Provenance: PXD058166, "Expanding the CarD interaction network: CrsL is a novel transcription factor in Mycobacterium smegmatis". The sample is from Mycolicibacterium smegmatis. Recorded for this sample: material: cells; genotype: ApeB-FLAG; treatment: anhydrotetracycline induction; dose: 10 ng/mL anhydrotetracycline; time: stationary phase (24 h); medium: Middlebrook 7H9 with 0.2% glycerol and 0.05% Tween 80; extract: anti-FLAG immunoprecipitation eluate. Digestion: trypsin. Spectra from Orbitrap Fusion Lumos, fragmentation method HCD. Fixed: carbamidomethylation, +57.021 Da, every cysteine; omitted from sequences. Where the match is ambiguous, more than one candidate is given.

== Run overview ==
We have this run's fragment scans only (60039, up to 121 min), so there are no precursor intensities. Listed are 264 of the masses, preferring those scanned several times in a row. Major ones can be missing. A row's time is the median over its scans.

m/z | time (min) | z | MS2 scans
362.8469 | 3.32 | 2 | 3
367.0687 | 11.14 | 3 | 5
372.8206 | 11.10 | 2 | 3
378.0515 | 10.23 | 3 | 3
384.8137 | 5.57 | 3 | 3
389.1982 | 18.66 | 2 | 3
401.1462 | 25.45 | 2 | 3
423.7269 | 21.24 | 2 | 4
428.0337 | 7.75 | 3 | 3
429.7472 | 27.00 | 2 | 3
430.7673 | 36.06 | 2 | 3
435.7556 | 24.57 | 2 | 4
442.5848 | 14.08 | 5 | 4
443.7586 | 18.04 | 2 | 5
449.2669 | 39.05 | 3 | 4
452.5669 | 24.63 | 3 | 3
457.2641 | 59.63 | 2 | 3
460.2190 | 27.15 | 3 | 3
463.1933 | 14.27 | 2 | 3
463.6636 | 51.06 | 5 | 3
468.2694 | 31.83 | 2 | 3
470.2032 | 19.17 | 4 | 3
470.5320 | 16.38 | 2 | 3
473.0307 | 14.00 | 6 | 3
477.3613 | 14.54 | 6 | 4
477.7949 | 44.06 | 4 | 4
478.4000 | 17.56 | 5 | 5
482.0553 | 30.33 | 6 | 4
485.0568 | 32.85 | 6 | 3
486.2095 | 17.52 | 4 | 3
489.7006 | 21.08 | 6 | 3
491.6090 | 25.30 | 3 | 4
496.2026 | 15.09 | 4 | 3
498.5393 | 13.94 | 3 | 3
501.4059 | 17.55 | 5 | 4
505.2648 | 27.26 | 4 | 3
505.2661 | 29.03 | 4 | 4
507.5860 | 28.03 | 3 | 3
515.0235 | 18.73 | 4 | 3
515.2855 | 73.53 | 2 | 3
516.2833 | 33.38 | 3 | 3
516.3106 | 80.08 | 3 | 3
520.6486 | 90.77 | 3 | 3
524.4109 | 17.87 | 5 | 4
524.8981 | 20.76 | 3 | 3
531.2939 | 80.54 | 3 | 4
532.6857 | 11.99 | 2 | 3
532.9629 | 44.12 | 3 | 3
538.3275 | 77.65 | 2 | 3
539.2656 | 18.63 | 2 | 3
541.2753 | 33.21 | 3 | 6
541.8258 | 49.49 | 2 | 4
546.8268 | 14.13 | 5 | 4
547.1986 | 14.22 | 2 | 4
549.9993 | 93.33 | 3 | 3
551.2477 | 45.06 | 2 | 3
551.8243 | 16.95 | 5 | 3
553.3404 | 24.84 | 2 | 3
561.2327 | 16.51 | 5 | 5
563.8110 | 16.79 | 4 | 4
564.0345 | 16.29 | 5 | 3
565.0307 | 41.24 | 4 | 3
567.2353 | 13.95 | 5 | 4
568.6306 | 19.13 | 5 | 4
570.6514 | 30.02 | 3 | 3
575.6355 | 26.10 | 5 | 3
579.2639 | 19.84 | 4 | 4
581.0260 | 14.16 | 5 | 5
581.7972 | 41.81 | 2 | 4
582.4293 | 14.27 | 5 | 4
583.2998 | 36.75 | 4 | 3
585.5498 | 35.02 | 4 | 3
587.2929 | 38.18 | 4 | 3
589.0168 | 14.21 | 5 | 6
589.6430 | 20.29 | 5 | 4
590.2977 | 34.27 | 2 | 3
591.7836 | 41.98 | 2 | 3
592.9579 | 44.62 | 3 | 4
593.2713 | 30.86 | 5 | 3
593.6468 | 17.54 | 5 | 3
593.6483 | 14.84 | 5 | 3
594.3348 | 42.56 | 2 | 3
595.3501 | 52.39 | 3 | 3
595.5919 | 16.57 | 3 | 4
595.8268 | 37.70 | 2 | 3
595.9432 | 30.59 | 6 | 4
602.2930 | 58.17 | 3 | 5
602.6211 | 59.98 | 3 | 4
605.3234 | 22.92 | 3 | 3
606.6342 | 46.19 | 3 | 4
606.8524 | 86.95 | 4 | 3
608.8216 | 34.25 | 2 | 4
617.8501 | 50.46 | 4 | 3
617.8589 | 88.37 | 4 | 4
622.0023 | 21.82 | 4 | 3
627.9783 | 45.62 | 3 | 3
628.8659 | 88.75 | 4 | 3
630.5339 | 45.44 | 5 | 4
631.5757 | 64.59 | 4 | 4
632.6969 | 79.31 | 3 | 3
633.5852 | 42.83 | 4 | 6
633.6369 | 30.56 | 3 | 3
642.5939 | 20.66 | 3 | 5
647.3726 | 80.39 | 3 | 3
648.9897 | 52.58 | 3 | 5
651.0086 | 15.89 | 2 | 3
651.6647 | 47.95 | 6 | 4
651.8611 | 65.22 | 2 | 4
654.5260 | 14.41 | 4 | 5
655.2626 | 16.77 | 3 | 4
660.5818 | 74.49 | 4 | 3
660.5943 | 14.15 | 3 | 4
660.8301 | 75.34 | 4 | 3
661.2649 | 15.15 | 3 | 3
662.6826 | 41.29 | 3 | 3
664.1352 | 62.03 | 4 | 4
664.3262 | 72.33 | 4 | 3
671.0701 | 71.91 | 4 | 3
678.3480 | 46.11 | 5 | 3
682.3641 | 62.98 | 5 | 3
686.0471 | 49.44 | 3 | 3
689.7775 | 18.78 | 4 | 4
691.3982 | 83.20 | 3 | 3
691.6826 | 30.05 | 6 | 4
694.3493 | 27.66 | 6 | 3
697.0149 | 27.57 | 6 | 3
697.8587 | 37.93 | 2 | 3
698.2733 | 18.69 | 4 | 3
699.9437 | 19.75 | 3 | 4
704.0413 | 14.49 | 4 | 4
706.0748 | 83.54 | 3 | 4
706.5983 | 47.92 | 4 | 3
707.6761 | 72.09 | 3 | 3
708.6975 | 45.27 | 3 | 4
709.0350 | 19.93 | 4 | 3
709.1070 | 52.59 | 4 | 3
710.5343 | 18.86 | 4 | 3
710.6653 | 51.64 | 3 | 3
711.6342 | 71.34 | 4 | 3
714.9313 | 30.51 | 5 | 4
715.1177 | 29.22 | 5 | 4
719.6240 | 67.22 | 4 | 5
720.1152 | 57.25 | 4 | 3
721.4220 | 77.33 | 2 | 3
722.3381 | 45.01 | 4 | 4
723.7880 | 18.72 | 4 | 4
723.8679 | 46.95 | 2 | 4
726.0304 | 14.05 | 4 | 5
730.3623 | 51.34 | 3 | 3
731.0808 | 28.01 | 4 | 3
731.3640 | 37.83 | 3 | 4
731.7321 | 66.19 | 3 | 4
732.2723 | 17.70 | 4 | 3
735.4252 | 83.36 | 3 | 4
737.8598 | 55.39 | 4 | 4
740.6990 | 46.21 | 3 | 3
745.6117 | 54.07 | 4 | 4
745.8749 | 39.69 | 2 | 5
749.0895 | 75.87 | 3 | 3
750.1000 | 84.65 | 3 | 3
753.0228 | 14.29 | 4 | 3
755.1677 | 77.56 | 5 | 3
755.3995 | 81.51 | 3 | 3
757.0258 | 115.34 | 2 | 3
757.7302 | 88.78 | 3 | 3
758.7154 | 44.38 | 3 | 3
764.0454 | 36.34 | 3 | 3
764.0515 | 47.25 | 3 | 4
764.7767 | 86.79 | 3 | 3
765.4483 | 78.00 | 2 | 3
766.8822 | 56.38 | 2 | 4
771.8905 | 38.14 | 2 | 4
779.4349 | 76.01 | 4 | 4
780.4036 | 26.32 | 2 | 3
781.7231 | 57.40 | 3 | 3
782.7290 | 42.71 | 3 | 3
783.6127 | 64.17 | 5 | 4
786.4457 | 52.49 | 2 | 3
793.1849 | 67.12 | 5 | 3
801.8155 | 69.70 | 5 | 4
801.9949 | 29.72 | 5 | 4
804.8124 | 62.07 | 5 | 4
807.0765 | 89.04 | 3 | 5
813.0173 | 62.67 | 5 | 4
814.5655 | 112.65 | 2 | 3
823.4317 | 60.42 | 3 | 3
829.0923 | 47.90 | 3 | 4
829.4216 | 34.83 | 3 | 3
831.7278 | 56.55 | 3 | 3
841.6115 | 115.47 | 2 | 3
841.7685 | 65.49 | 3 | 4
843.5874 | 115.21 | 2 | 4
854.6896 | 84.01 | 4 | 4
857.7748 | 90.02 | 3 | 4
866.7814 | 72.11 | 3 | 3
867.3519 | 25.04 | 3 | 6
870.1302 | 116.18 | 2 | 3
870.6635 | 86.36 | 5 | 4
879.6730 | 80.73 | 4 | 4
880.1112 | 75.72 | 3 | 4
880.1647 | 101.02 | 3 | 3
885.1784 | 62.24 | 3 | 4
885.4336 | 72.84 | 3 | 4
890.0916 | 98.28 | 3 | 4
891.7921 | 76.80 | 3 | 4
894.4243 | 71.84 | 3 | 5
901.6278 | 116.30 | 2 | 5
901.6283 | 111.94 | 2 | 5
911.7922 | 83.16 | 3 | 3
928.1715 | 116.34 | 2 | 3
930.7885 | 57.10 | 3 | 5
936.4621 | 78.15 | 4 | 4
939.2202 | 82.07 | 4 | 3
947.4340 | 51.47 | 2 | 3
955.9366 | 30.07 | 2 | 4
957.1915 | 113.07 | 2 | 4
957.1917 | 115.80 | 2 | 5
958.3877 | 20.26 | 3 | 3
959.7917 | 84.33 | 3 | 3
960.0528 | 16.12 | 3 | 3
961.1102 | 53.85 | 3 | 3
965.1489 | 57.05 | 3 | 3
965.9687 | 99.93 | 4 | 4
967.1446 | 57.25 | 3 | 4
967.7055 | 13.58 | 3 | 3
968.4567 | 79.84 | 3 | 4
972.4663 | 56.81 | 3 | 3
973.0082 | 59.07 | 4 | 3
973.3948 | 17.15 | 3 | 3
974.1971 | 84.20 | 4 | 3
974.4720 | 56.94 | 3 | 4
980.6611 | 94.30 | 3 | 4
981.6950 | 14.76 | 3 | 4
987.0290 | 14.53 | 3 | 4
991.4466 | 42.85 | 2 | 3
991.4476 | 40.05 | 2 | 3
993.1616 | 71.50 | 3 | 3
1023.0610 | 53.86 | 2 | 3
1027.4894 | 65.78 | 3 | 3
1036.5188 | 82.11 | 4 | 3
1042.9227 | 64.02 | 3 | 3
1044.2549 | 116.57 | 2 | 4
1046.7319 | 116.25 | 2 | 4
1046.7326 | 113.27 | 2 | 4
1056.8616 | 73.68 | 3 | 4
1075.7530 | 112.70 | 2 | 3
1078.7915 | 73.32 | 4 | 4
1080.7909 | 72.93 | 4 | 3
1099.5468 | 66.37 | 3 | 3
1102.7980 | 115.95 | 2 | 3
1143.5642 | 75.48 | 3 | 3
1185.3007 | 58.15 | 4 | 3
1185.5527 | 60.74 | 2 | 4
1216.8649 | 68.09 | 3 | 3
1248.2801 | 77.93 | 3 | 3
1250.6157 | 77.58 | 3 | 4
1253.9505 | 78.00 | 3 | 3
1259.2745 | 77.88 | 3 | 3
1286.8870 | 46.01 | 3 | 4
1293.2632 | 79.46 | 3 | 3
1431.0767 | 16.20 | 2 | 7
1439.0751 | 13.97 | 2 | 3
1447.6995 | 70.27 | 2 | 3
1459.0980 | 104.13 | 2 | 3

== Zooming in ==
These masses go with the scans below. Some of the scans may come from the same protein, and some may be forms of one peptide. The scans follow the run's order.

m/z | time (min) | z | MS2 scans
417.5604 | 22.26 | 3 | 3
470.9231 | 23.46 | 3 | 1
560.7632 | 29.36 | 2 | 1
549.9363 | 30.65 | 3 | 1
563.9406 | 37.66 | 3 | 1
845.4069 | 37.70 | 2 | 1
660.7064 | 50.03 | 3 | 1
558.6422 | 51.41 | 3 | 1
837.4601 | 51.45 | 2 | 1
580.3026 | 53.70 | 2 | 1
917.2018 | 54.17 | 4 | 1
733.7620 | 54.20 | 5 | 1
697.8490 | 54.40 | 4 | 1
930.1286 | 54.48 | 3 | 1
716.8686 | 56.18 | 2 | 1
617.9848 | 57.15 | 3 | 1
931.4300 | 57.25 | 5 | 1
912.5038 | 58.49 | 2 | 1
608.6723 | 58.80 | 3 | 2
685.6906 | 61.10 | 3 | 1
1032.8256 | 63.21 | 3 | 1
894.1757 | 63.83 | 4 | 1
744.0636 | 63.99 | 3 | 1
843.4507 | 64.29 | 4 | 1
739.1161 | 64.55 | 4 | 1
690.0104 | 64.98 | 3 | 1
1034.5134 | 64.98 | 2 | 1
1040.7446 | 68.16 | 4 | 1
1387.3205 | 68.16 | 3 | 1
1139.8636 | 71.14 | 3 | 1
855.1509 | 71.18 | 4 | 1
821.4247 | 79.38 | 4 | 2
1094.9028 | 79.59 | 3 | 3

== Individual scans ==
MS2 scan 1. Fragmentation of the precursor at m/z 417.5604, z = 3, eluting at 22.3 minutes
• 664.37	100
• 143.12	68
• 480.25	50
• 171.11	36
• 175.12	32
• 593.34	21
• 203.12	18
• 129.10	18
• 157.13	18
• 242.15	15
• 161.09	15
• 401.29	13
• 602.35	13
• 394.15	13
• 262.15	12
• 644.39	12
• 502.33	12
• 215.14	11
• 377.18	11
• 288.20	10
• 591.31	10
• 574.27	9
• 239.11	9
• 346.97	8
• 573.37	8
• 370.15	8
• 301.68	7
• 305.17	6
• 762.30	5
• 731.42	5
Matched peaks: 175.12 (y1) | 239.11 (b2) | 288.20 (y2) | 370.15 (b3) | 401.29 (y3) | 502.33 (y4) | 573.37 (y5)
Top hit: THMPPNATLIR
Confidence: 99%
Probable second peptide in the scan: AVAIAYAR, charge 2, m/z 417.74; its peaks: 171.11 (b2) | 242.15 (b3) | 480.25 (y4) | 593.34 (y5) | 664.37 (y6)

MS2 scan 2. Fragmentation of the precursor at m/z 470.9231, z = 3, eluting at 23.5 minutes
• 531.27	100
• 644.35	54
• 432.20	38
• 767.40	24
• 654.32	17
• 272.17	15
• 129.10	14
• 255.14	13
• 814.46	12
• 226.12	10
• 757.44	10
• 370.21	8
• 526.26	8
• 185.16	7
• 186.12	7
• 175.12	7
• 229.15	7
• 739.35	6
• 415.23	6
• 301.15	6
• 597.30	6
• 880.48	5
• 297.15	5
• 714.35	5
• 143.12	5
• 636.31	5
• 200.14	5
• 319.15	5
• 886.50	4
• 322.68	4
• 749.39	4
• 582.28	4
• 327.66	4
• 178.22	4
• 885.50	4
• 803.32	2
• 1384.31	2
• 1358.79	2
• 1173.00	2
Matched peaks: 175.12 (y1) | 186.12 (b2) | 226.12 (internal-PQ) | 255.14 (y2-NH3) | 272.17 (y2) | 297.15 (internal-PQA) | 301.15 (b3) | 319.15 (b7-NH3^2) | 322.68 (y5^2) | 327.66 (b7^2) | 370.21 (internal-QAGL) | 432.20 (y3) | 526.26 (b5) | 531.27 (y4) | 597.30 (b6) | 636.31 (b7-H2O) | 644.35 (y5) | 654.32 (b7) | 749.39 (b8-H2O) | 757.44 (y6) | 767.40 (b8) | 814.46 (y7) | 880.48 (b9) | 885.50 (y8)
Top hit: GKDPQAGLIVCPR
Confidence: 99%

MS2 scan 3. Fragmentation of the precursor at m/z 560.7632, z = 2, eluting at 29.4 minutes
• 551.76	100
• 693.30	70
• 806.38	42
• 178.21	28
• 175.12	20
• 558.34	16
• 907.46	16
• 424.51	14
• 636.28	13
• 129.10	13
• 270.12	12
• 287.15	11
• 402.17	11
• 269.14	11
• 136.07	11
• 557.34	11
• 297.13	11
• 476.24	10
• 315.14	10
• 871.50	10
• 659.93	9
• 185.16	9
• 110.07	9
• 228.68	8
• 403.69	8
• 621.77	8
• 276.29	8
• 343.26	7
Matched peaks: 175.12 (y1) | 287.15 (a2) | 297.13 (b2-H2O) | 315.14 (b2) | 403.69 (y7^2) | 476.24 (y4) | 551.76 (precursor-H2O^2) | 636.28 (y5) | 693.30 (y6) | 806.38 (y7)
Top hit: QWLGCSVDR
Confidence: 99%

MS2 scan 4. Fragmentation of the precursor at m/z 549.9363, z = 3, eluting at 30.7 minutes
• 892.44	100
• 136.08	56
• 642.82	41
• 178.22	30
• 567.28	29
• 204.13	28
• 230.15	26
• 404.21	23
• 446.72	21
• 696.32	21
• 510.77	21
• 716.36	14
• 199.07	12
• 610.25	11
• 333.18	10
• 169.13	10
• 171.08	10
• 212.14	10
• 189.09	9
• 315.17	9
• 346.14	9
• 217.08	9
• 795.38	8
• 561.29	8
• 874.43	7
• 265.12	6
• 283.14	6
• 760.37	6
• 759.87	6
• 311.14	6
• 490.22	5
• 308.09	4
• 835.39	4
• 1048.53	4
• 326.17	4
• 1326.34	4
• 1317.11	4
Matched peaks: 136.08 (Imm-Y) | 189.09 (a2) | 199.07 (b2-H2O) | 204.13 (y2) | 212.14 (internal-TK-H2O) | 217.08 (b2) | 230.15 (internal-TK) | 265.12 (internal-YT) | 283.14 (internal-FY-CO) | 311.14 (internal-FY) | 315.17 (y3-H2O) | 326.17 (internal-PVE) | 333.18 (y3) | 346.14 (b3-H2O) | 404.21 (y4) | 446.72 (y8^2) | 510.77 (y9^2) | 561.29 (y10^2) | 567.28 (y5) | 610.25 (b5-H2O) | 642.82 (y11^2) | 696.32 (y6) | 716.36 (y12^2) | 759.87 (y13^2) | 760.37 (y13^2 iso1) | 795.38 (y7) | 835.39 (b7-H2O) | 874.43 (y8-H2O) | 892.44 (y8)
Top hit: ESFYTKPVEYAEGK
Confidence: 99%

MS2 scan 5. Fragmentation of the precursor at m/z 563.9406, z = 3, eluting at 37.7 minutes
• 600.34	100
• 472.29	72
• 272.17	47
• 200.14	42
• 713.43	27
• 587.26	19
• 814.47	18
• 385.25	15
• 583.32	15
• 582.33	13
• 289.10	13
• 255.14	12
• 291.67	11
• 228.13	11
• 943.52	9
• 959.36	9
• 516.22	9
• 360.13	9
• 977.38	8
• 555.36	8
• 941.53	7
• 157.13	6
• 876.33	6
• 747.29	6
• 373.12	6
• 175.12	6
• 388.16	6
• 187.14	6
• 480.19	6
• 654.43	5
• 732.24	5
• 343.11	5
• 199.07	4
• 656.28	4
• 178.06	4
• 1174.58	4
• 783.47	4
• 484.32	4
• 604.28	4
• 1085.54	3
Matched peaks: 175.12 (y1) | 200.14 (a2) | 228.13 (b2) | 255.14 (y2-NH3) | 272.17 (y2) | 289.10 (internal-CQ) | 291.67 (y5-H2O^2) | 360.13 (internal-CQA) | 385.25 (y3) | 388.16 (b3) | 472.29 (y4) | 516.22 (b4) | 582.33 (y5-H2O) | 583.32 (y5-NH3) | 587.26 (b5) | 600.34 (y5) | 713.43 (y6) | 747.29 (b6) | 814.47 (y7) | 876.33 (b7) | 943.52 (y8) | 959.36 (b8-H2O) | 977.38 (b8) | 1085.54 (y9-H2O) | 1174.58 (y10)
Top hit: NICQACETLQSIPR
Confidence: 99%
Probable second peptide in the scan: ALSAEVAVIPR, charge 2, m/z 563.33; its peaks: 484.32 (y4) | 555.36 (y5) | 654.43 (y6) | 783.47 (y7) | 941.53 (y9)

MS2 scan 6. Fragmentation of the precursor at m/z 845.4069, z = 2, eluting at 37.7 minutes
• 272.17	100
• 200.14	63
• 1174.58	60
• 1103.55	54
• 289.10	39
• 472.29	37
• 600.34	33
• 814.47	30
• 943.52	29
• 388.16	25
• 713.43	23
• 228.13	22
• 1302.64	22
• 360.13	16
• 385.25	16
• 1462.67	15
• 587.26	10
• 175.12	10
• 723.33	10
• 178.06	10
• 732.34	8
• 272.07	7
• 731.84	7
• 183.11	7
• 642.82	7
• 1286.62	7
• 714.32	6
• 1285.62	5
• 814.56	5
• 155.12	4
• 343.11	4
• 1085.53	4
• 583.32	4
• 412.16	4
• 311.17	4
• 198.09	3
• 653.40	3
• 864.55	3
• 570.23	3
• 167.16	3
The same neutral mass as scan 5, in a different charge state and at about the same time. Recurring here: that scan's y2, y3, y4, y5, y6, y7, y8 and y10.
Matched peaks: 175.12 (y1) | 200.14 (a2) | 228.13 (b2) | 272.17 (y2) | 289.10 (internal-CQ) | 360.13 (internal-CQA) | 385.25 (y3) | 388.16 (b3) | 472.29 (y4) | 570.23 (b5-NH3) | 583.32 (y5-NH3) | 587.26 (b5) | 600.34 (y5) | 642.82 (y11-H2O^2) | 713.43 (y6) | 723.33 (y12-NH3^2) | 731.84 (y12^2) | 732.34 (y12^2 iso1) | 814.47 (y7) | 943.52 (y8) | 1085.53 (y9-H2O) | 1103.55 (y9) | 1174.58 (y10) | 1285.62 (y11-NH3) | 1286.62 (y11-NH3 iso1) | 1302.64 (y11) | 1462.67 (y12)
Top hit: NICQACETLQSIPR
Confidence: 99%

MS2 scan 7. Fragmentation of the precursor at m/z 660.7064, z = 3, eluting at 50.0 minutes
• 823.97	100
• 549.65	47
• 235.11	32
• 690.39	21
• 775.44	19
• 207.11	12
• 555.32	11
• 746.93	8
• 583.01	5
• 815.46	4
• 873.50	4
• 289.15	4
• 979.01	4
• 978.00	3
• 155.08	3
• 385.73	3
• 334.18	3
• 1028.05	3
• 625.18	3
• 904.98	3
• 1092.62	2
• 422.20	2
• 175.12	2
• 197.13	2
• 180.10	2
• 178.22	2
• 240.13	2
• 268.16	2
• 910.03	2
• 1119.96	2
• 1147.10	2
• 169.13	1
Matched peaks: 155.08 (internal-PG) | 169.13 (internal-VP-CO) | 175.12 (y1) | 197.13 (internal-VP) | 207.11 (a2) | 235.11 (b2) | 268.16 (internal-AVP) | 334.18 (b3) | 385.73 (y7^2) | 549.65 (y16^3) | 555.32 (y10^2) | 690.39 (y13^2) | 746.93 (y14^2) | 775.44 (y15^2) | 815.46 (y16-NH3^2) | 823.97 (y16^2) | 873.50 (y17^2) | 1092.62 (y10-NH3)
Top hit: YAVPGLGNVPLETGPLARR
Confidence: 90%

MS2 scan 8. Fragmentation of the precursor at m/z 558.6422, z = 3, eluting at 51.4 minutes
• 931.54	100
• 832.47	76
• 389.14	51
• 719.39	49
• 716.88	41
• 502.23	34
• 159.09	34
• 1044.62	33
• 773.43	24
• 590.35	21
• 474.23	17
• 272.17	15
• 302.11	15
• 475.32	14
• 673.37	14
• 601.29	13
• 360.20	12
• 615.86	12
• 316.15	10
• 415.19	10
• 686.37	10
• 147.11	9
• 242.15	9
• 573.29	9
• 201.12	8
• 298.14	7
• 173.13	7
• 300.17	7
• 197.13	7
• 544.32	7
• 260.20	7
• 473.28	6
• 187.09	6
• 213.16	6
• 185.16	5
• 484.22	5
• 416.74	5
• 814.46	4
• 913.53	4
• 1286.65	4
Matched peaks: 147.11 (y1) | 159.09 (Imm-W) | 173.13 (internal-LS-CO) | 185.16 (internal-IV-CO) | 201.12 (internal-LS) | 213.16 (internal-IV) | 242.15 (b3) | 260.20 (y2) | 272.17 (internal-WI-CO) | 298.14 (internal-LSD-H2O) | 300.17 (internal-WI) | 302.11 (internal-DW) | 316.15 (internal-LSD) | 360.20 (y6^2) | 389.14 (internal-SDW) | 415.19 (internal-DWI) | 416.74 (y7^2) | 475.32 (y4) | 502.23 (internal-LSDW) | 590.35 (y5) | 615.86 (y10^2) | 673.37 (y11^2) | 716.88 (y12^2) | 719.39 (y6) | 773.43 (y13^2) | 814.46 (y7-H2O) | 832.47 (y7) | 913.53 (y8-H2O) | 931.54 (y8) | 1044.62 (y9)
Top hit: GALSDWIVIEDSKIK
Confidence: 99%

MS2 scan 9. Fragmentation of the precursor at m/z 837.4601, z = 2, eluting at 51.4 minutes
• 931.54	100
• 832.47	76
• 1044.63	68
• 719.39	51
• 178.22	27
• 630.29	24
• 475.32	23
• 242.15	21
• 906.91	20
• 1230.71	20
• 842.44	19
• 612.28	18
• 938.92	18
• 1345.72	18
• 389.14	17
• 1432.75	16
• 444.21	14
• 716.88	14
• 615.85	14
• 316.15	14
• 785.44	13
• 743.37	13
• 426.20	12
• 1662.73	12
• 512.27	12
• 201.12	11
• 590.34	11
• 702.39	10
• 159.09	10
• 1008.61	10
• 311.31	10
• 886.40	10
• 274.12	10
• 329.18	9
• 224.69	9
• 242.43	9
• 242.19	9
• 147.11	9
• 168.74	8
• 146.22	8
Same neutral mass as scan 8, in a different charge state and at about the same time. Recurring here: that scan's y4, y5, y6, y7, y8, y9, y10^2 and y12^2.
Matched peaks: 147.11 (y1) | 159.09 (Imm-W) | 201.12 (internal-LS) | 242.15 (b3) | 242.19 (y2-H2O) | 316.15 (internal-LSD) | 329.18 (b4) | 389.14 (internal-SDW) | 426.20 (b5-H2O) | 444.21 (b5) | 475.32 (y4) | 590.34 (y5) | 612.28 (b6-H2O) | 615.85 (y10^2) | 630.29 (b6) | 716.88 (y12^2) | 719.39 (y6) | 743.37 (b7) | 832.47 (y7) | 842.44 (b8) | 931.54 (y8) | 1044.63 (y9) | 1230.71 (y10) | 1345.72 (y11) | 1432.75 (y12)
Top hit: GALSDWIVIEDSKIK
Confidence: 99%

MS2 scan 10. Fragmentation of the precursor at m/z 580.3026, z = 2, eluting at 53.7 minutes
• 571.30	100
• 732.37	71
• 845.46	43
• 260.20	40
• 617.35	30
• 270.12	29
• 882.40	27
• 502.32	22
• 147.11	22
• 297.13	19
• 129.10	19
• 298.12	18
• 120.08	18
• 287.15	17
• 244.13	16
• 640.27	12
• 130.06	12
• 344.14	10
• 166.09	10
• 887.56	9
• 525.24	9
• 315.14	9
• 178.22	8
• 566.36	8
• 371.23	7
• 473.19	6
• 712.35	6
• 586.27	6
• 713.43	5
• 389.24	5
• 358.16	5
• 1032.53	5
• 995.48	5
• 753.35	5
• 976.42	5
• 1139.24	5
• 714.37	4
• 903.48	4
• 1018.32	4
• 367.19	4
Matched peaks: 129.10 (y1-H2O) | 147.11 (y1) | 260.20 (y2) | 287.15 (a2) | 297.13 (b2-H2O) | 298.12 (b2-NH3) | 315.14 (b2) | 344.14 (internal-LDD) | 358.16 (internal-DLE) | 371.23 (y3-H2O) | 389.24 (y3) | 473.19 (internal-DDLE) | 502.32 (y4) | 525.24 (b4-H2O) | 571.30 (precursor-H2O^2) | 617.35 (y5) | 640.27 (b5-H2O) | 714.37 (y6-H2O) | 732.37 (y6) | 753.35 (b6-H2O) | 845.46 (y7) | 882.40 (b7-H2O) | 995.48 (b8-H2O)
Top hit: QWLDDLELK
Confidence: 99%

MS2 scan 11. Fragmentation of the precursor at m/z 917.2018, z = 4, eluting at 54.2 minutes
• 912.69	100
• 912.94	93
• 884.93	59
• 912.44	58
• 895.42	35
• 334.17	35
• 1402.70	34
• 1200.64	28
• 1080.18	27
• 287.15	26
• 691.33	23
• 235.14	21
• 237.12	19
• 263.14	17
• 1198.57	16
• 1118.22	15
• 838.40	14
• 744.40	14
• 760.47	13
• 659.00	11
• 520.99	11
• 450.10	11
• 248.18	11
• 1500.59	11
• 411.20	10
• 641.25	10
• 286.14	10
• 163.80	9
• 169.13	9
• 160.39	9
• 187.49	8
Matched peaks: 287.15 (a2) | 411.20 (b3-NH3) | 641.25 (b5-NH3) | 691.33 (y7) | 838.40 (y8) | 884.93 (b14^2) | 895.42 (y9) | 912.44 (precursor-H2O^4) | 912.69 (precursor-NH3^4) | 912.94 (precursor-NH3^4 iso1)
Top hit: QWLDDLELKESFYTKPVEYAEGKGFGSTEAAR selected as M+1
Confidence: 60%

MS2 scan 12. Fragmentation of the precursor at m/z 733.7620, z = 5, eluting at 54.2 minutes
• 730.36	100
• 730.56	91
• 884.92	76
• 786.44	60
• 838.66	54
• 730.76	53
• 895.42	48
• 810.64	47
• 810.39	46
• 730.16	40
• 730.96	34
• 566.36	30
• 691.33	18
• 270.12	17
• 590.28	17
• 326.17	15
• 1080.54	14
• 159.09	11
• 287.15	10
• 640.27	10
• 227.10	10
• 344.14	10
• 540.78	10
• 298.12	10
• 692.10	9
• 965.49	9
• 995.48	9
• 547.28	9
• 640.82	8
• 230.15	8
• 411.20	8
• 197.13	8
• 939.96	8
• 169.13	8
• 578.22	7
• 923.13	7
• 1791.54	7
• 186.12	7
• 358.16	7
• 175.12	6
Matched peaks: 159.09 (Imm-W) | 169.13 (internal-PV-CO) | 175.12 (y1) | 186.12 (internal-GK) | 197.13 (internal-PV) | 230.15 (internal-TK) | 287.15 (a2) | 298.12 (b2-NH3) | 326.17 (internal-PVE) | 344.14 (internal-LDD) | 358.16 (internal-DLE) | 411.20 (b3-NH3) | 540.78 (y11^2) | 547.28 (y5) | 590.28 (y17^3) | 640.27 (b5-H2O) | 640.82 (y13^2) | 691.33 (y7) | 730.16 (precursor-H2O^5) | 730.36 (precursor-NH3^5) | 730.56 (precursor-NH3^5 iso1) | 730.76 (precursor-NH3^5 iso2) | 730.96 (precursor-NH3^5 iso3) | 884.92 (b14^2) | 895.42 (y9) | 939.96 (b15-H2O^2) | 965.49 (y26^3) | 995.48 (b8-H2O) | 1080.54 (y11)
Top hit: QWLDDLELKESFYTKPVEYAEGKGFGSTEAAR
Confidence: 90%

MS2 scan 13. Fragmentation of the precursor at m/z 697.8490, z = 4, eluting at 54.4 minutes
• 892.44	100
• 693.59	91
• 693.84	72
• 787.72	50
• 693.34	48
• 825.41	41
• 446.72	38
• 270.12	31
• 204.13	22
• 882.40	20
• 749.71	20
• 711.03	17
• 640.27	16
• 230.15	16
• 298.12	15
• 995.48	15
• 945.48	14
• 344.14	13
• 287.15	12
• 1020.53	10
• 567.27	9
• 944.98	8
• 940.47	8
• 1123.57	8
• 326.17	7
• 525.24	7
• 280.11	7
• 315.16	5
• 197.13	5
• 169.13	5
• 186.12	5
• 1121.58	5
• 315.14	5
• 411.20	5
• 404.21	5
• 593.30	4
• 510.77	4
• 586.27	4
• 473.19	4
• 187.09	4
Relative to scan 4, this peptide measures about 1140.58 Da heavier. The peaks in common include that scan's y2, y4, y5, y8, y8^2 and y9^2.
Matched peaks: 169.13 (internal-PV-CO) | 186.12 (y2-H2O) | 197.13 (internal-PV) | 204.13 (y2) | 230.15 (internal-TK) | 287.15 (a2) | 298.12 (b2-NH3) | 315.14 (b2) | 315.16 (y3-H2O) | 326.17 (internal-PVE) | 344.14 (internal-LDD) | 404.21 (y4) | 411.20 (b3-NH3) | 446.72 (y8^2) | 473.19 (internal-DDLE) | 510.77 (y9^2) | 525.24 (b4-H2O) | 567.27 (y5) | 640.27 (b5-H2O) | 693.34 (precursor-H2O^4) | 693.59 (precursor-NH3^4) | 693.84 (precursor-NH3^4 iso1) | 711.03 (y18^3) | 787.72 (y20^3) | 825.41 (y21^3) | 882.40 (b7-H2O) | 892.44 (y8) | 944.98 (y16^2) | 945.48 (y16^2 iso1) | 995.48 (b8-H2O) | 1020.53 (y9) | 1121.58 (y10)
Top hit: QWLDDLELKESFYTKPVEYAEGK
Confidence: 99%

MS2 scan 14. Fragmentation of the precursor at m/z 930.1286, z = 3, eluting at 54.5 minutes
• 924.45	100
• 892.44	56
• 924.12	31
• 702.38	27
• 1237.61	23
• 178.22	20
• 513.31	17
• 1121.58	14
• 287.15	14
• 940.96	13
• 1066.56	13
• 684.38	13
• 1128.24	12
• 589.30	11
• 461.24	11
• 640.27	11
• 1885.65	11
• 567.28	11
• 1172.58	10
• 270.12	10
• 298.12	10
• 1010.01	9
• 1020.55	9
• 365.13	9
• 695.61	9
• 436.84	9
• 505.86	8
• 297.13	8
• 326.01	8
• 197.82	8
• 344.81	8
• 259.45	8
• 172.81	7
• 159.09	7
Same neutral mass as scan 13, at another charge and at about the same time. Shared peaks include that scan's y5, y8 and y10.
Matched peaks: 159.09 (Imm-W) | 287.15 (a2) | 297.13 (b2-H2O) | 298.12 (b2-NH3) | 567.28 (y5) | 640.27 (b5-H2O) | 892.44 (y8) | 924.12 (precursor-H2O^3) | 924.45 (precursor-NH3^3) | 1121.58 (y10) | 1237.61 (y21^2)
Top hit: QWLDDLELKESFYTKPVEYAEGK
Confidence: 60%

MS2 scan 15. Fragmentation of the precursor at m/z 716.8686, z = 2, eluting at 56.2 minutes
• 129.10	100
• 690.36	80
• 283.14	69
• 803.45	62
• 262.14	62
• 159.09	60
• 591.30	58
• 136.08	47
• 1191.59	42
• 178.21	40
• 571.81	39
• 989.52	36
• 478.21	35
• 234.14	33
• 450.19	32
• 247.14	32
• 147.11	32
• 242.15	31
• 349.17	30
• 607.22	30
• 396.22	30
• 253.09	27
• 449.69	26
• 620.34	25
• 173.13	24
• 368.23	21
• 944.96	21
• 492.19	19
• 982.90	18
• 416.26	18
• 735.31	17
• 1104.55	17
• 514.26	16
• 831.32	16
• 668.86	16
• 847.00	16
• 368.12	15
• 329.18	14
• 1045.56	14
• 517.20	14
Against scan 8, this peptide measures about 241.18 Da lighter. The peaks in common include that scan's b3 and y1. Moved by the same mass: that scan's y4 to 234.14 (y2 here), y5 to 349.17 (y3 here), y6 to 478.21 (y4 here), y7 to 591.30 (y5 here), y8 to 690.36 (y6 here).
Matched peaks: 129.10 (y1-H2O) | 147.11 (y1) | 159.09 (Imm-W) | 234.14 (y2) | 242.15 (b3) | 329.18 (b4) | 349.17 (y3) | 478.21 (y4) | 514.26 (internal-DWIV) | 591.30 (y5) | 690.36 (y6) | 803.45 (y7) | 989.52 (y8) | 1104.55 (y9) | 1191.59 (y10)
Top hit: GALSDWIVIEDSK
Confidence: 99%

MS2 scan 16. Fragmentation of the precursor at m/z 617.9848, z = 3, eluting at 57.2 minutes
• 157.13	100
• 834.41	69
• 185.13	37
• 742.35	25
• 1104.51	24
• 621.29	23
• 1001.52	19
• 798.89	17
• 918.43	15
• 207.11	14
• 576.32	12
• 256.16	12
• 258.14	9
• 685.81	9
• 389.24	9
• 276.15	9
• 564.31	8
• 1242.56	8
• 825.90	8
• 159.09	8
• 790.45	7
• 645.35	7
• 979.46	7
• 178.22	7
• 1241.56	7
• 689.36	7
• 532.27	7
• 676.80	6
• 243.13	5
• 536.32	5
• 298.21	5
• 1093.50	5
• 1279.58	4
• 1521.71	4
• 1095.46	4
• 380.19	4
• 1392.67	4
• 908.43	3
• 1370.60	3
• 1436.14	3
Matched peaks: 157.13 (a2) | 159.09 (Imm-W) | 185.13 (b2) | 243.13 (internal-LE) | 256.16 (b3) | 258.14 (y2-H2O) | 276.15 (y2) | 298.21 (internal-IAI) | 380.19 (internal-LEH) | 389.24 (y3) | 621.29 (y9^2) | 676.80 (y10-H2O^2) | 685.81 (y10^2) | 689.36 (y5) | 742.35 (y11^2) | 798.89 (y12^2) | 825.90 (y13-NH3^2) | 834.41 (y13^2) | 918.43 (y7) | 1104.51 (y8) | 1241.56 (y9) | 1242.56 (y9 iso1) | 1370.60 (y10)
Top hit: AIAILEHWNDNWLEK
Confidence: 99%

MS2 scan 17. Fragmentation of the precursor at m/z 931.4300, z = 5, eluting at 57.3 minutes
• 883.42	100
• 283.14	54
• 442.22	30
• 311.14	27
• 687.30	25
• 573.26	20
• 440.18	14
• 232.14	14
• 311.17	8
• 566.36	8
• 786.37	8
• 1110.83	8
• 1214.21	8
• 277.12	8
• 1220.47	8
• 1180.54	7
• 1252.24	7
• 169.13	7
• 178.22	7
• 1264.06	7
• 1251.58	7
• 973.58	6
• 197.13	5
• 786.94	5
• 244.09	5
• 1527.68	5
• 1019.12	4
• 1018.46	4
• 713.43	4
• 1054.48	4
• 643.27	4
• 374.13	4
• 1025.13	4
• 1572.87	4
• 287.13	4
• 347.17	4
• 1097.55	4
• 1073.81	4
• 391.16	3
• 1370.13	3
Matched peaks: 169.13 (internal-PV-CO) | 197.13 (internal-PV) | 232.14 (y2) | 244.09 (internal-DQ) | 277.12 (internal-FE) | 283.14 (a2) | 287.13 (y5^2) | 311.14 (b2) | 311.17 (internal-PVN) | 347.17 (y3) | 391.16 (internal-FDQ) | 440.18 (b3) | 442.22 (y8^2) | 573.26 (y5) | 687.30 (y6) | 786.37 (y7) | 883.42 (y8) | 1097.55 (y10) | 1180.54 (y31^3) | 1251.58 (y33^3)
Top hit: YFEFDQANVTEDVTHSFYEGNRPLHPFEGETIPVNPEDGR
Confidence: 90%

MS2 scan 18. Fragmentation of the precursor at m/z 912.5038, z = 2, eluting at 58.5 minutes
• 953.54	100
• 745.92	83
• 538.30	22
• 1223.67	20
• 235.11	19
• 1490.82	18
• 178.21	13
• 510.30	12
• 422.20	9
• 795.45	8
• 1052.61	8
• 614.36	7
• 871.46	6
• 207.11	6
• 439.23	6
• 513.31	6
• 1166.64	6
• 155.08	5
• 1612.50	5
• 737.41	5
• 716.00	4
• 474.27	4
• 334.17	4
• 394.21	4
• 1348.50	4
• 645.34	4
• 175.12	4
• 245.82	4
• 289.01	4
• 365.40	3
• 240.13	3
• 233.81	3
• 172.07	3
Relative to scan 7, this peptide measures about 156.10 Da lighter. The peaks in common include that scan's b2, b3 and y1. Shifted by that mass, divided by the ion's charge: that scan's y16^2 to 745.92 (y15^2 here), y17^2 to 795.45 (y16^2 here).
Matched peaks: 155.08 (internal-PG) | 172.07 (internal-GN) | 175.12 (y1) | 207.11 (a2) | 235.11 (b2) | 334.17 (b3) | 439.23 (internal-PGLGN) | 513.31 (y5) | 538.30 (internal-PGLGNV) | 614.36 (y6) | 737.41 (y15-NH3^2) | 745.92 (y15^2) | 795.45 (y16^2) | 871.46 (b9) | 953.54 (y9) | 1052.61 (y10) | 1166.64 (y11) | 1223.67 (y12) | 1490.82 (y15)
Top hit: YAVPGLGNVPLETGPLAR
Confidence: 99%

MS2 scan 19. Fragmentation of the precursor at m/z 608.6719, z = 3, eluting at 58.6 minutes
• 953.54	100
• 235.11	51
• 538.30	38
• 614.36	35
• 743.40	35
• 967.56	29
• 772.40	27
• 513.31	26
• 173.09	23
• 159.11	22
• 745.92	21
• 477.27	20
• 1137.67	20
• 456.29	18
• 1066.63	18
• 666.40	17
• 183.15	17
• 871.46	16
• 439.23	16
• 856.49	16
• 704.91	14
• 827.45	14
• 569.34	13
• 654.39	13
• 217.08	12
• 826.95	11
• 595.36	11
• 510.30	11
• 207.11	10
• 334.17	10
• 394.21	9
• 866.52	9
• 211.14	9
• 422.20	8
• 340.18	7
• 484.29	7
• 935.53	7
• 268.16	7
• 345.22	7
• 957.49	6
Same neutral mass as scan 18, in a different charge state and at about the same time. Recurring here: scan 18's b2, b3, b9, y5, y6, y9 and y15^2.
Matched peaks: 183.15 (internal-PL-CO) | 207.11 (a2) | 211.14 (internal-PL) | 235.11 (b2) | 268.16 (internal-AVP) | 334.17 (b3) | 340.18 (internal-PLE) | 439.23 (internal-PGLGN) | 456.29 (y4) | 477.27 (y9^2) | 513.31 (y5) | 538.30 (internal-PGLGNV) | 614.36 (y6) | 743.40 (y7) | 745.92 (y15^2) | 772.40 (b8) | 856.49 (y8) | 871.46 (b9) | 935.53 (y9-H2O) | 953.54 (y9)
Top hit: YAVPGLGNVPLETGPLAR
Confidence: 99%
Probable second peptide in the scan: TAEDTGLAVTTVAHLLGR, charge 3, m/z 609.00; its peaks: 173.09 (b2) | 345.22 (y3) | 595.36 (y5) | 666.40 (y6) | 866.52 (y8) | 967.56 (y9) | 1066.63 (y10) | 1137.67 (y11)

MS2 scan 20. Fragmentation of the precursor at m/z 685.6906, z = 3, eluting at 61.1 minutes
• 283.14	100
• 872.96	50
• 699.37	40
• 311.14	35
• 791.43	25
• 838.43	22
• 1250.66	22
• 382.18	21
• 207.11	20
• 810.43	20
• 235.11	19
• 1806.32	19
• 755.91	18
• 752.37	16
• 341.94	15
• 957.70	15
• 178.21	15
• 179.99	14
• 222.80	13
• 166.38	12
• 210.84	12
Matched peaks: 207.11 (internal-YA-CO) | 235.11 (internal-YA) | 283.14 (a2) | 311.14 (b2) | 382.18 (internal-FYA) | 699.37 (y12^2) | 755.91 (y13^2) | 791.43 (y14^2) | 872.96 (y15^2) | 1250.66 (y11)
Top hit: YFYALFAIDLTNKNYAK
Confidence: 90%

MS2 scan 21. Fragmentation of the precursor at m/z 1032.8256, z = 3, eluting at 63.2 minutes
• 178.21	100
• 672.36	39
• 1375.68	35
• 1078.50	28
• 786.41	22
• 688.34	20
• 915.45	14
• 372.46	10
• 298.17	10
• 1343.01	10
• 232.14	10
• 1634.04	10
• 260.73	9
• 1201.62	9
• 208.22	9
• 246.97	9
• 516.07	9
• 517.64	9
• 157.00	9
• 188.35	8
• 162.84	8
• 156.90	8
Matched peaks: 232.14 (y2) | 298.17 (internal-PSL) | 672.36 (y6) | 688.34 (y12^2) | 786.41 (y7) | 915.45 (y8) | 1078.50 (y9) | 1375.68 (y12)
Top hit: YGQGVGNYLATGTYFEPSLYENPTIEGR
Confidence: 60%

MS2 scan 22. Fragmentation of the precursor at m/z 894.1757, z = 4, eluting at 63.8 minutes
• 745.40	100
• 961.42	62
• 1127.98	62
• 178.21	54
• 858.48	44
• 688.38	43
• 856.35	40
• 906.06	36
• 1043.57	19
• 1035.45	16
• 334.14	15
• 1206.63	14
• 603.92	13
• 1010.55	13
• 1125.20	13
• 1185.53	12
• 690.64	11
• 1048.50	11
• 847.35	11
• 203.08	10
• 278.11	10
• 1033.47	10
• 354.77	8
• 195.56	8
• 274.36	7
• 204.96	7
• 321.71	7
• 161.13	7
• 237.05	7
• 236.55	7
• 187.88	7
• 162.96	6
Matched peaks: 203.08 (internal-MA) | 278.11 (internal-YN) | 334.14 (internal-FAD) | 688.38 (y6) | 745.40 (y7) | 847.35 (b16-H2O^2) | 856.35 (b16^2) | 858.48 (y8) | 906.06 (b25^3) | 961.42 (b18^2) | 1043.57 (y10) | 1127.98 (b21^2) | 1206.63 (y11)
Top hit: RMAASAPDAETHQDDDPLFADIYNAIGPSVMVR
Confidence: 90%

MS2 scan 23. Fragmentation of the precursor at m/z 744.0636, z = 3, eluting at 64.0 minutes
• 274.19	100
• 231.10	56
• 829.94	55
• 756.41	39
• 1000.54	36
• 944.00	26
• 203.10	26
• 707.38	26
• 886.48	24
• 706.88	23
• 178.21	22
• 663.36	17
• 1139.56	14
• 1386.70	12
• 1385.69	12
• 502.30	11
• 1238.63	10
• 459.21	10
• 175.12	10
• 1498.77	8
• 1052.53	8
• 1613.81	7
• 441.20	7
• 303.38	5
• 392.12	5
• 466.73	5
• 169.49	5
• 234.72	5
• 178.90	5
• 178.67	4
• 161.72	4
Matched peaks: 175.12 (y1) | 203.10 (a2) | 231.10 (b2) | 274.19 (y2) | 441.20 (b4-H2O) | 459.21 (b4) | 502.30 (y4) | 663.36 (y12^2) | 706.88 (y13^2) | 707.38 (y13^2 iso1) | 756.41 (y14^2) | 829.94 (y15^2) | 886.48 (y16^2) | 944.00 (y17^2) | 1000.54 (y18^2)
Top hit: TELDLFVSPLGRVEGDLDVR
Confidence: 99%

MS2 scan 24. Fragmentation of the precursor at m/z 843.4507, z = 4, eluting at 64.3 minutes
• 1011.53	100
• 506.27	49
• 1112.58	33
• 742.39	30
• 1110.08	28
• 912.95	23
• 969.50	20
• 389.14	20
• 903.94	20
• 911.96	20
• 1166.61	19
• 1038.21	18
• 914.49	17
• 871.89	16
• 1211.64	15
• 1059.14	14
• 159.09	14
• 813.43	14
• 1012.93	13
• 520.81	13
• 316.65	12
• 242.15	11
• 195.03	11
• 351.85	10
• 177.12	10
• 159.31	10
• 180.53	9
Matched peaks: 159.09 (Imm-W) | 242.15 (b3) | 389.14 (internal-SDW) | 506.27 (y9^2) | 742.39 (y6) | 813.43 (y7) | 914.49 (y8) | 1011.53 (y9) | 1112.58 (y10) | 1211.64 (y11)
Top hit: GALSDWIVIEDSKIKNYQVVTPTAWNIGPR
Confidence: 60%

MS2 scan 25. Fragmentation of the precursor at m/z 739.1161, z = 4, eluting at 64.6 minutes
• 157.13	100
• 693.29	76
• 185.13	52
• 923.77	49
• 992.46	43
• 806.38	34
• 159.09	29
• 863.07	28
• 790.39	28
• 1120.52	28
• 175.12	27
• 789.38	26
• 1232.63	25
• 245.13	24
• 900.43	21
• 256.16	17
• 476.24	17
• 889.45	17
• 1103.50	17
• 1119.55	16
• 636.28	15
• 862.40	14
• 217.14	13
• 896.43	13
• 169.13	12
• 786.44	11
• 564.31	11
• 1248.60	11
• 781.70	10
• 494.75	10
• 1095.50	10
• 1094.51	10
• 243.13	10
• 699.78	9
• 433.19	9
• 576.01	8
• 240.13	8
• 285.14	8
Relative to scan 3, the neutral mass is about 1832.92 Da heavier. Recurring here: that scan's y1, y4, y5, y6 and y7.
Matched peaks: 157.13 (a2) | 159.09 (Imm-W) | 175.12 (y1) | 185.13 (b2) | 243.13 (internal-LE) | 256.16 (b3) | 476.24 (y4) | 636.28 (y5) | 693.29 (y6) | 781.70 (y18^3) | 806.38 (y7) | 862.40 (y20^3) | 923.77 (y22^3) | 992.46 (y8) | 1094.51 (y17-H2O^2) | 1103.50 (y17^2) | 1120.52 (y9) | 1248.60 (y10)
Top hit: AIAILEHWNDNWLEKQWLGCSVDR
Confidence: 99%

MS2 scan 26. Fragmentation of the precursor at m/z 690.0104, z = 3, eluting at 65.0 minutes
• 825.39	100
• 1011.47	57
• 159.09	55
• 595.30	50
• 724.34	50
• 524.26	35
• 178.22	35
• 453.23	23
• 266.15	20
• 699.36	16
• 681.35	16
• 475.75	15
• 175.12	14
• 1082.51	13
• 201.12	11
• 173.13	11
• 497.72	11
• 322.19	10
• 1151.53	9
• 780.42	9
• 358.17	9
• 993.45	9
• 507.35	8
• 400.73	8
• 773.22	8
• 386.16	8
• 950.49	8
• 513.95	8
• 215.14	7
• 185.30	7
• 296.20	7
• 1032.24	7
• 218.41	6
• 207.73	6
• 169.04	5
Matched peaks: 159.09 (Imm-W) | 173.13 (a2) | 175.12 (y1) | 201.12 (b2) | 215.14 (internal-TI) | 296.20 (b3-H2O) | 322.19 (y2) | 386.16 (internal-NDGV) | 453.23 (y3) | 497.72 (y8-NH3^2) | 524.26 (y4) | 595.30 (y5) | 681.35 (b7-H2O) | 699.36 (b7) | 724.34 (y6) | 780.42 (b8-H2O) | 825.39 (y7) | 993.45 (y8-H2O) | 1011.47 (y8) | 1082.51 (y9) | 1151.53 (y10-H2O)
Top hit: VTINDGVVTSAWTEAAMFR
Confidence: 99%

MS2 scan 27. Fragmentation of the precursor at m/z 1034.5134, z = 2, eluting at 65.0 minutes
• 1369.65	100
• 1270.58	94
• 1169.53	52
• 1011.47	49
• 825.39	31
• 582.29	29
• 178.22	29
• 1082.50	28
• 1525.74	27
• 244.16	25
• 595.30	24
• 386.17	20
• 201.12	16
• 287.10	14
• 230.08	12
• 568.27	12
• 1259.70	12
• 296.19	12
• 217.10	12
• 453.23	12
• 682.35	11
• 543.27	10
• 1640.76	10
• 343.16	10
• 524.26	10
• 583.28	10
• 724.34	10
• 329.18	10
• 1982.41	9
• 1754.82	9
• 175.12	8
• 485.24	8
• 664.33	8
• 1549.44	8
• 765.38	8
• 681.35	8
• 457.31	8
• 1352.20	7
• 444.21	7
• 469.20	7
The same neutral mass as scan 26, at another charge and at about the same time. The peaks in common include scan 26's y1, y3, y4, y5, y6, y7, y8 and y9.
Matched peaks: 175.12 (y1) | 201.12 (b2) | 230.08 (internal-ND) | 287.10 (internal-NDG) | 296.19 (b3-H2O) | 329.18 (internal-TIN) | 343.16 (internal-IND) | 386.17 (internal-NDGV) | 444.21 (internal-TIND) | 453.23 (y3) | 524.26 (y4) | 543.27 (b5) | 582.29 (b6-H2O) | 595.30 (y5) | 681.35 (b7-H2O) | 724.34 (y6) | 825.39 (y7) | 1011.47 (y8) | 1082.50 (y9) | 1169.53 (y10) | 1270.58 (y11) | 1369.65 (y12) | 1525.74 (y14) | 1640.76 (y15) | 1754.82 (y16)
Top hit: VTINDGVVTSAWTEAAMFR
Confidence: 99%

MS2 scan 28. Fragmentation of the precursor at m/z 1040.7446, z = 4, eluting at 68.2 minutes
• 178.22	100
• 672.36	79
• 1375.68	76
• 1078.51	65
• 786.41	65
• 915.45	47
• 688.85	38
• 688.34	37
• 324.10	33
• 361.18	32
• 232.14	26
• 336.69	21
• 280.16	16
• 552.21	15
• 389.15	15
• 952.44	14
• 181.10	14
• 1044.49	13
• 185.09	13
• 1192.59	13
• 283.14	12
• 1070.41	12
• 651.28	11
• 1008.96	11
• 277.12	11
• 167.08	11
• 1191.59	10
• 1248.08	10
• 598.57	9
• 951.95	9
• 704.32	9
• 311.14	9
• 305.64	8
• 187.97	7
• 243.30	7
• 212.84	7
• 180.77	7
Matched peaks: 167.08 (internal-PS-H2O) | 181.10 (y3^2) | 185.09 (internal-PS) | 232.14 (y2) | 277.12 (internal-FE) | 283.14 (internal-YF-CO) | 311.14 (internal-YF) | 324.10 (b2) | 336.69 (y6^2) | 361.18 (y3) | 389.15 (internal-CLD) | 552.21 (b4) | 651.28 (b5) | 672.36 (y6) | 688.34 (y12^2) | 688.85 (y12^2 iso1) | 704.32 (internal-PSLYEN) | 786.41 (y7) | 915.45 (y8) | 1078.51 (y9) | 1191.59 (y10) | 1192.59 (y10 iso1) | 1375.68 (y12)
Top hit: YCLDVGLDKYGQGVGNYLATGTYFEPSLYENPTIEGR
Confidence: 90%

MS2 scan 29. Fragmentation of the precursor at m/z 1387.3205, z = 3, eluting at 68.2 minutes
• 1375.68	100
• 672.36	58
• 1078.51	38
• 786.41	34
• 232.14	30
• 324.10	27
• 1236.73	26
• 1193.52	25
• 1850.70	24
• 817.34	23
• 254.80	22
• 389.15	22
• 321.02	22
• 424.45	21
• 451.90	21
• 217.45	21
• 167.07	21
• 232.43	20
The same neutral mass as scan 28, in a different charge state and at about the same time. The peaks in common include scan 28's b2, y2, y6, y7, y9 and y12.
Matched peaks: 232.14 (y2) | 324.10 (b2) | 389.15 (internal-CLD) | 672.36 (y6) | 786.41 (y7) | 1078.51 (y9) | 1375.68 (y12)
Top hit: YCLDVGLDKYGQGVGNYLATGTYFEPSLYENPTIEGR
Confidence: 60%

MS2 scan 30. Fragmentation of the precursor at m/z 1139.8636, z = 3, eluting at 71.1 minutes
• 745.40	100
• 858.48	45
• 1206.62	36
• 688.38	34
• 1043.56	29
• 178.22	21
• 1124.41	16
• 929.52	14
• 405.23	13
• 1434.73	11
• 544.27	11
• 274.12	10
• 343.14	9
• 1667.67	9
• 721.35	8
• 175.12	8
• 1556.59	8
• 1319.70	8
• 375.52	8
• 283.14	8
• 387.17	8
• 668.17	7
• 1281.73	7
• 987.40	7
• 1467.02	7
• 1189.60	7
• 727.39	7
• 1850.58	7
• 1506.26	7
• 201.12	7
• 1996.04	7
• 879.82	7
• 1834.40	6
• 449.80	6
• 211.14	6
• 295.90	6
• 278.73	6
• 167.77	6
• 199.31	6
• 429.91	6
Relative to scan 22, this peptide measures about 156.10 Da lighter. Recurring here: that scan's y6, y7, y8, y10 and y11.
Matched peaks: 175.12 (y1) | 211.14 (internal-PL) | 274.12 (b3) | 343.14 (b4-H2O) | 405.23 (y3) | 544.27 (internal-PLFAD) | 688.38 (y6) | 727.39 (y7-H2O) | 745.40 (y7) | 858.48 (y8) | 929.52 (y9) | 1043.56 (y10) | 1189.60 (y11-NH3) | 1206.62 (y11) | 1319.70 (y12) | 1434.73 (y13)
Top hit: MAASAPDAETHQDDDPLFADIYNAIGPSVMVR
Confidence: 90%

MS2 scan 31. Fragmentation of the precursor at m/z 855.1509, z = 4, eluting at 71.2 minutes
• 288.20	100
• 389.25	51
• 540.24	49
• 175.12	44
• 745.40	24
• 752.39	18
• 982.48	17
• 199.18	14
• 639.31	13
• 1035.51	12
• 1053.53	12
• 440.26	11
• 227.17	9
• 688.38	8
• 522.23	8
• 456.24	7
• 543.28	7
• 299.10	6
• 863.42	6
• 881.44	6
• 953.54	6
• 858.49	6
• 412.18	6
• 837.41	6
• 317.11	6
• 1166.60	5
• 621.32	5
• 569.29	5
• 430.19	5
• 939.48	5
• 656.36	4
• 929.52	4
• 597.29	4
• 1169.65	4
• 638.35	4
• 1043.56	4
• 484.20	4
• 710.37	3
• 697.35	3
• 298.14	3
The same neutral mass as scan 30, at another charge and at about the same time. The peaks in common include that scan's y1, y6, y7, y8, y9 and y10.
Matched peaks: 175.12 (y1) | 688.38 (y6) | 745.40 (y7) | 858.49 (y8) | 929.52 (y9) | 1043.56 (y10)
Top hit: MAASAPDAETHQDDDPLFADIYNAIGPSVMVR
Confidence: 60%

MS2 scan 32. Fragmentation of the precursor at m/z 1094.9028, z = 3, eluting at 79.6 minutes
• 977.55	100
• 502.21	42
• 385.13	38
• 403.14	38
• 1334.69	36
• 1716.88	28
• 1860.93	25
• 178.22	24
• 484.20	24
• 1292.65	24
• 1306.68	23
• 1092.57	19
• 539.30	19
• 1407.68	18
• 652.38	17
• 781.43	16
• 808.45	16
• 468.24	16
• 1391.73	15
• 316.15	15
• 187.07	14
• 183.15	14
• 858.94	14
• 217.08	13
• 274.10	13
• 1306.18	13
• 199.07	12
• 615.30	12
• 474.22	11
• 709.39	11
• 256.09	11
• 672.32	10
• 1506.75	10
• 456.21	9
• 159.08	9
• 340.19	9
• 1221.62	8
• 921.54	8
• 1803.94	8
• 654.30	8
Matched peaks: 159.08 (a2) | 187.07 (b2) | 199.07 (internal-SE-H2O) | 217.08 (internal-SE) | 256.09 (b3-H2O) | 274.10 (b3) | 316.15 (internal-SEV) | 340.19 (internal-PIE) | 385.13 (b4-H2O) | 403.14 (b4) | 468.24 (internal-PIEQ) | 474.22 (a5) | 484.20 (b5-H2O) | 502.21 (b5) | 539.30 (y5) | 615.30 (b6) | 652.38 (y6) | 654.30 (b7-H2O) | 672.32 (b7) | 781.43 (y7) | 858.94 (y16^2) | 977.55 (y9) | 1092.57 (y10) | 1221.62 (y11) | 1292.65 (y12) | 1306.18 (y25^2) | 1306.68 (y25^2 iso1) | 1334.69 (y26^2) | 1407.68 (y13) | 1506.75 (y14) | 1716.88 (y16) | 1860.93 (y18)
Top hit: DASEVLGPIEQALVGSPIVDAEDPVELGHVAR
Confidence: 99%

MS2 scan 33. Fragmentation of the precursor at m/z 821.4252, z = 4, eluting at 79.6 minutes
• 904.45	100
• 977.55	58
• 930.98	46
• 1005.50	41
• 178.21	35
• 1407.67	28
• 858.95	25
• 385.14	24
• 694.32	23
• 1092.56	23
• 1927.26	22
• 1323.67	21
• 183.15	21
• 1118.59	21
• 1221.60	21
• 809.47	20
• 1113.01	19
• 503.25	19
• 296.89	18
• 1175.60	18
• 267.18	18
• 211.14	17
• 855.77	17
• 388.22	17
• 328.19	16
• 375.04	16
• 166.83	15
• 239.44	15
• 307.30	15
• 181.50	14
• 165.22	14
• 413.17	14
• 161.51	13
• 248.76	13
Same neutral mass as scan 32, in a different charge state and at about the same time. The peaks in common include scan 32's y9, y10, y11, y13 and y16^2.
Matched peaks: 328.19 (internal-IVD) | 385.14 (b4-H2O) | 858.95 (y16^2) | 930.98 (y18^2) | 977.55 (y9) | 1092.56 (y10) | 1221.60 (y11) | 1323.67 (b13) | 1407.67 (y13)
Top hit: DASEVLGPIEQALVGSPIVDAEDPVELGHVAR
Confidence: 60%

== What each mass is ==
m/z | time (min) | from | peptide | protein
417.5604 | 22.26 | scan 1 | THMPPNATLIR | hybC
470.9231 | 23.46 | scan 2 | GKDPQAGLIVCPR | hybC
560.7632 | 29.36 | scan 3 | QWLGCSVDR | hybC
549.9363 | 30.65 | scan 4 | ESFYTKPVEYAEGK | hybC
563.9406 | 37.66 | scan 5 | NICQACETLQSIPR | hybC
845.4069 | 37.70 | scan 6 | NICQACETLQSIPR | hybC
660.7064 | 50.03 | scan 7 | YAVPGLGNVPLETGPLARR | hybC
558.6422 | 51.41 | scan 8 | GALSDWIVIEDSKIK | hybC
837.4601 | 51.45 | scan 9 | GALSDWIVIEDSKIK | hybC
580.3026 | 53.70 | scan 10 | QWLDDLELK | hybC
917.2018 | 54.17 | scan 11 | QWLDDLELKESFYTKPVEYAEGKGFGSTEAAR selected as M+1 (uncertain) | hybC, if the peptide is right
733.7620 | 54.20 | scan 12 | QWLDDLELKESFYTKPVEYAEGKGFGSTEAAR | hybC
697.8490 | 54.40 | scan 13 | QWLDDLELKESFYTKPVEYAEGK | hybC
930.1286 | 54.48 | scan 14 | QWLDDLELKESFYTKPVEYAEGK (uncertain) | hybC, if the peptide is right
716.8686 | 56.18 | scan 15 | GALSDWIVIEDSK | hybC
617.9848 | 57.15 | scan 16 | AIAILEHWNDNWLEK | hybC
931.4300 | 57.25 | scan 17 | YFEFDQANVTEDVTHSFYEGNRPLHPFEGETIPVNPEDGR | hybC
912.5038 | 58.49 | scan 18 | YAVPGLGNVPLETGPLAR | hybC
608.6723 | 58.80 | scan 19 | YAVPGLGNVPLETGPLAR | hybC
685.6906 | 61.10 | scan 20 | YFYALFAIDLTNKNYAK | hybC
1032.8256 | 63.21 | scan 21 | YGQGVGNYLATGTYFEPSLYENPTIEGR (uncertain) | hybC, if the peptide is right
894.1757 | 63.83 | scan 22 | RMAASAPDAETHQDDDPLFADIYNAIGPSVMVR | hybC
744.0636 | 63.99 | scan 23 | TELDLFVSPLGRVEGDLDVR | hybC
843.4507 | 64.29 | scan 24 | GALSDWIVIEDSKIKNYQVVTPTAWNIGPR (uncertain) | hybC, if the peptide is right
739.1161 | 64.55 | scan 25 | AIAILEHWNDNWLEKQWLGCSVDR | hybC
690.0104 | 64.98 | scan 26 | VTINDGVVTSAWTEAAMFR | hybC
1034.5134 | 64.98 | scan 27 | VTINDGVVTSAWTEAAMFR | hybC
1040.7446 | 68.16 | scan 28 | YCLDVGLDKYGQGVGNYLATGTYFEPSLYENPTIEGR | hybC
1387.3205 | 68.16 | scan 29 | YCLDVGLDKYGQGVGNYLATGTYFEPSLYENPTIEGR (uncertain) | hybC, if the peptide is right
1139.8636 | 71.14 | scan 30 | MAASAPDAETHQDDDPLFADIYNAIGPSVMVR | hybC
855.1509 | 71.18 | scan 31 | MAASAPDAETHQDDDPLFADIYNAIGPSVMVR (uncertain) | hybC, if the peptide is right
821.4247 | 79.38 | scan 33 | DASEVLGPIEQALVGSPIVDAEDPVELGHVAR (uncertain) | hybC, if the peptide is right
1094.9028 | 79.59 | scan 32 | DASEVLGPIEQALVGSPIVDAEDPVELGHVAR | hybC

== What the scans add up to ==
- Scans 1, 2, 3, 4, 5, 6, 7, 8, 9, 10, 12, 13, 15, 16, 17, 18, 19, 20, 22, 23, 25, 26, 27, 28, 30 and 32: 22 peptides of Hydrogenase-2, large subunit (hybC, A0QUM7). These scans cover residues 2-40, 48-60, 83-124, 187-210, 241-277, 293-332, 345-395, 412-458 and 474-505 of its 535 residues. Scans 11, 14, 21, 24, 29, 31 and 33 may belong here too.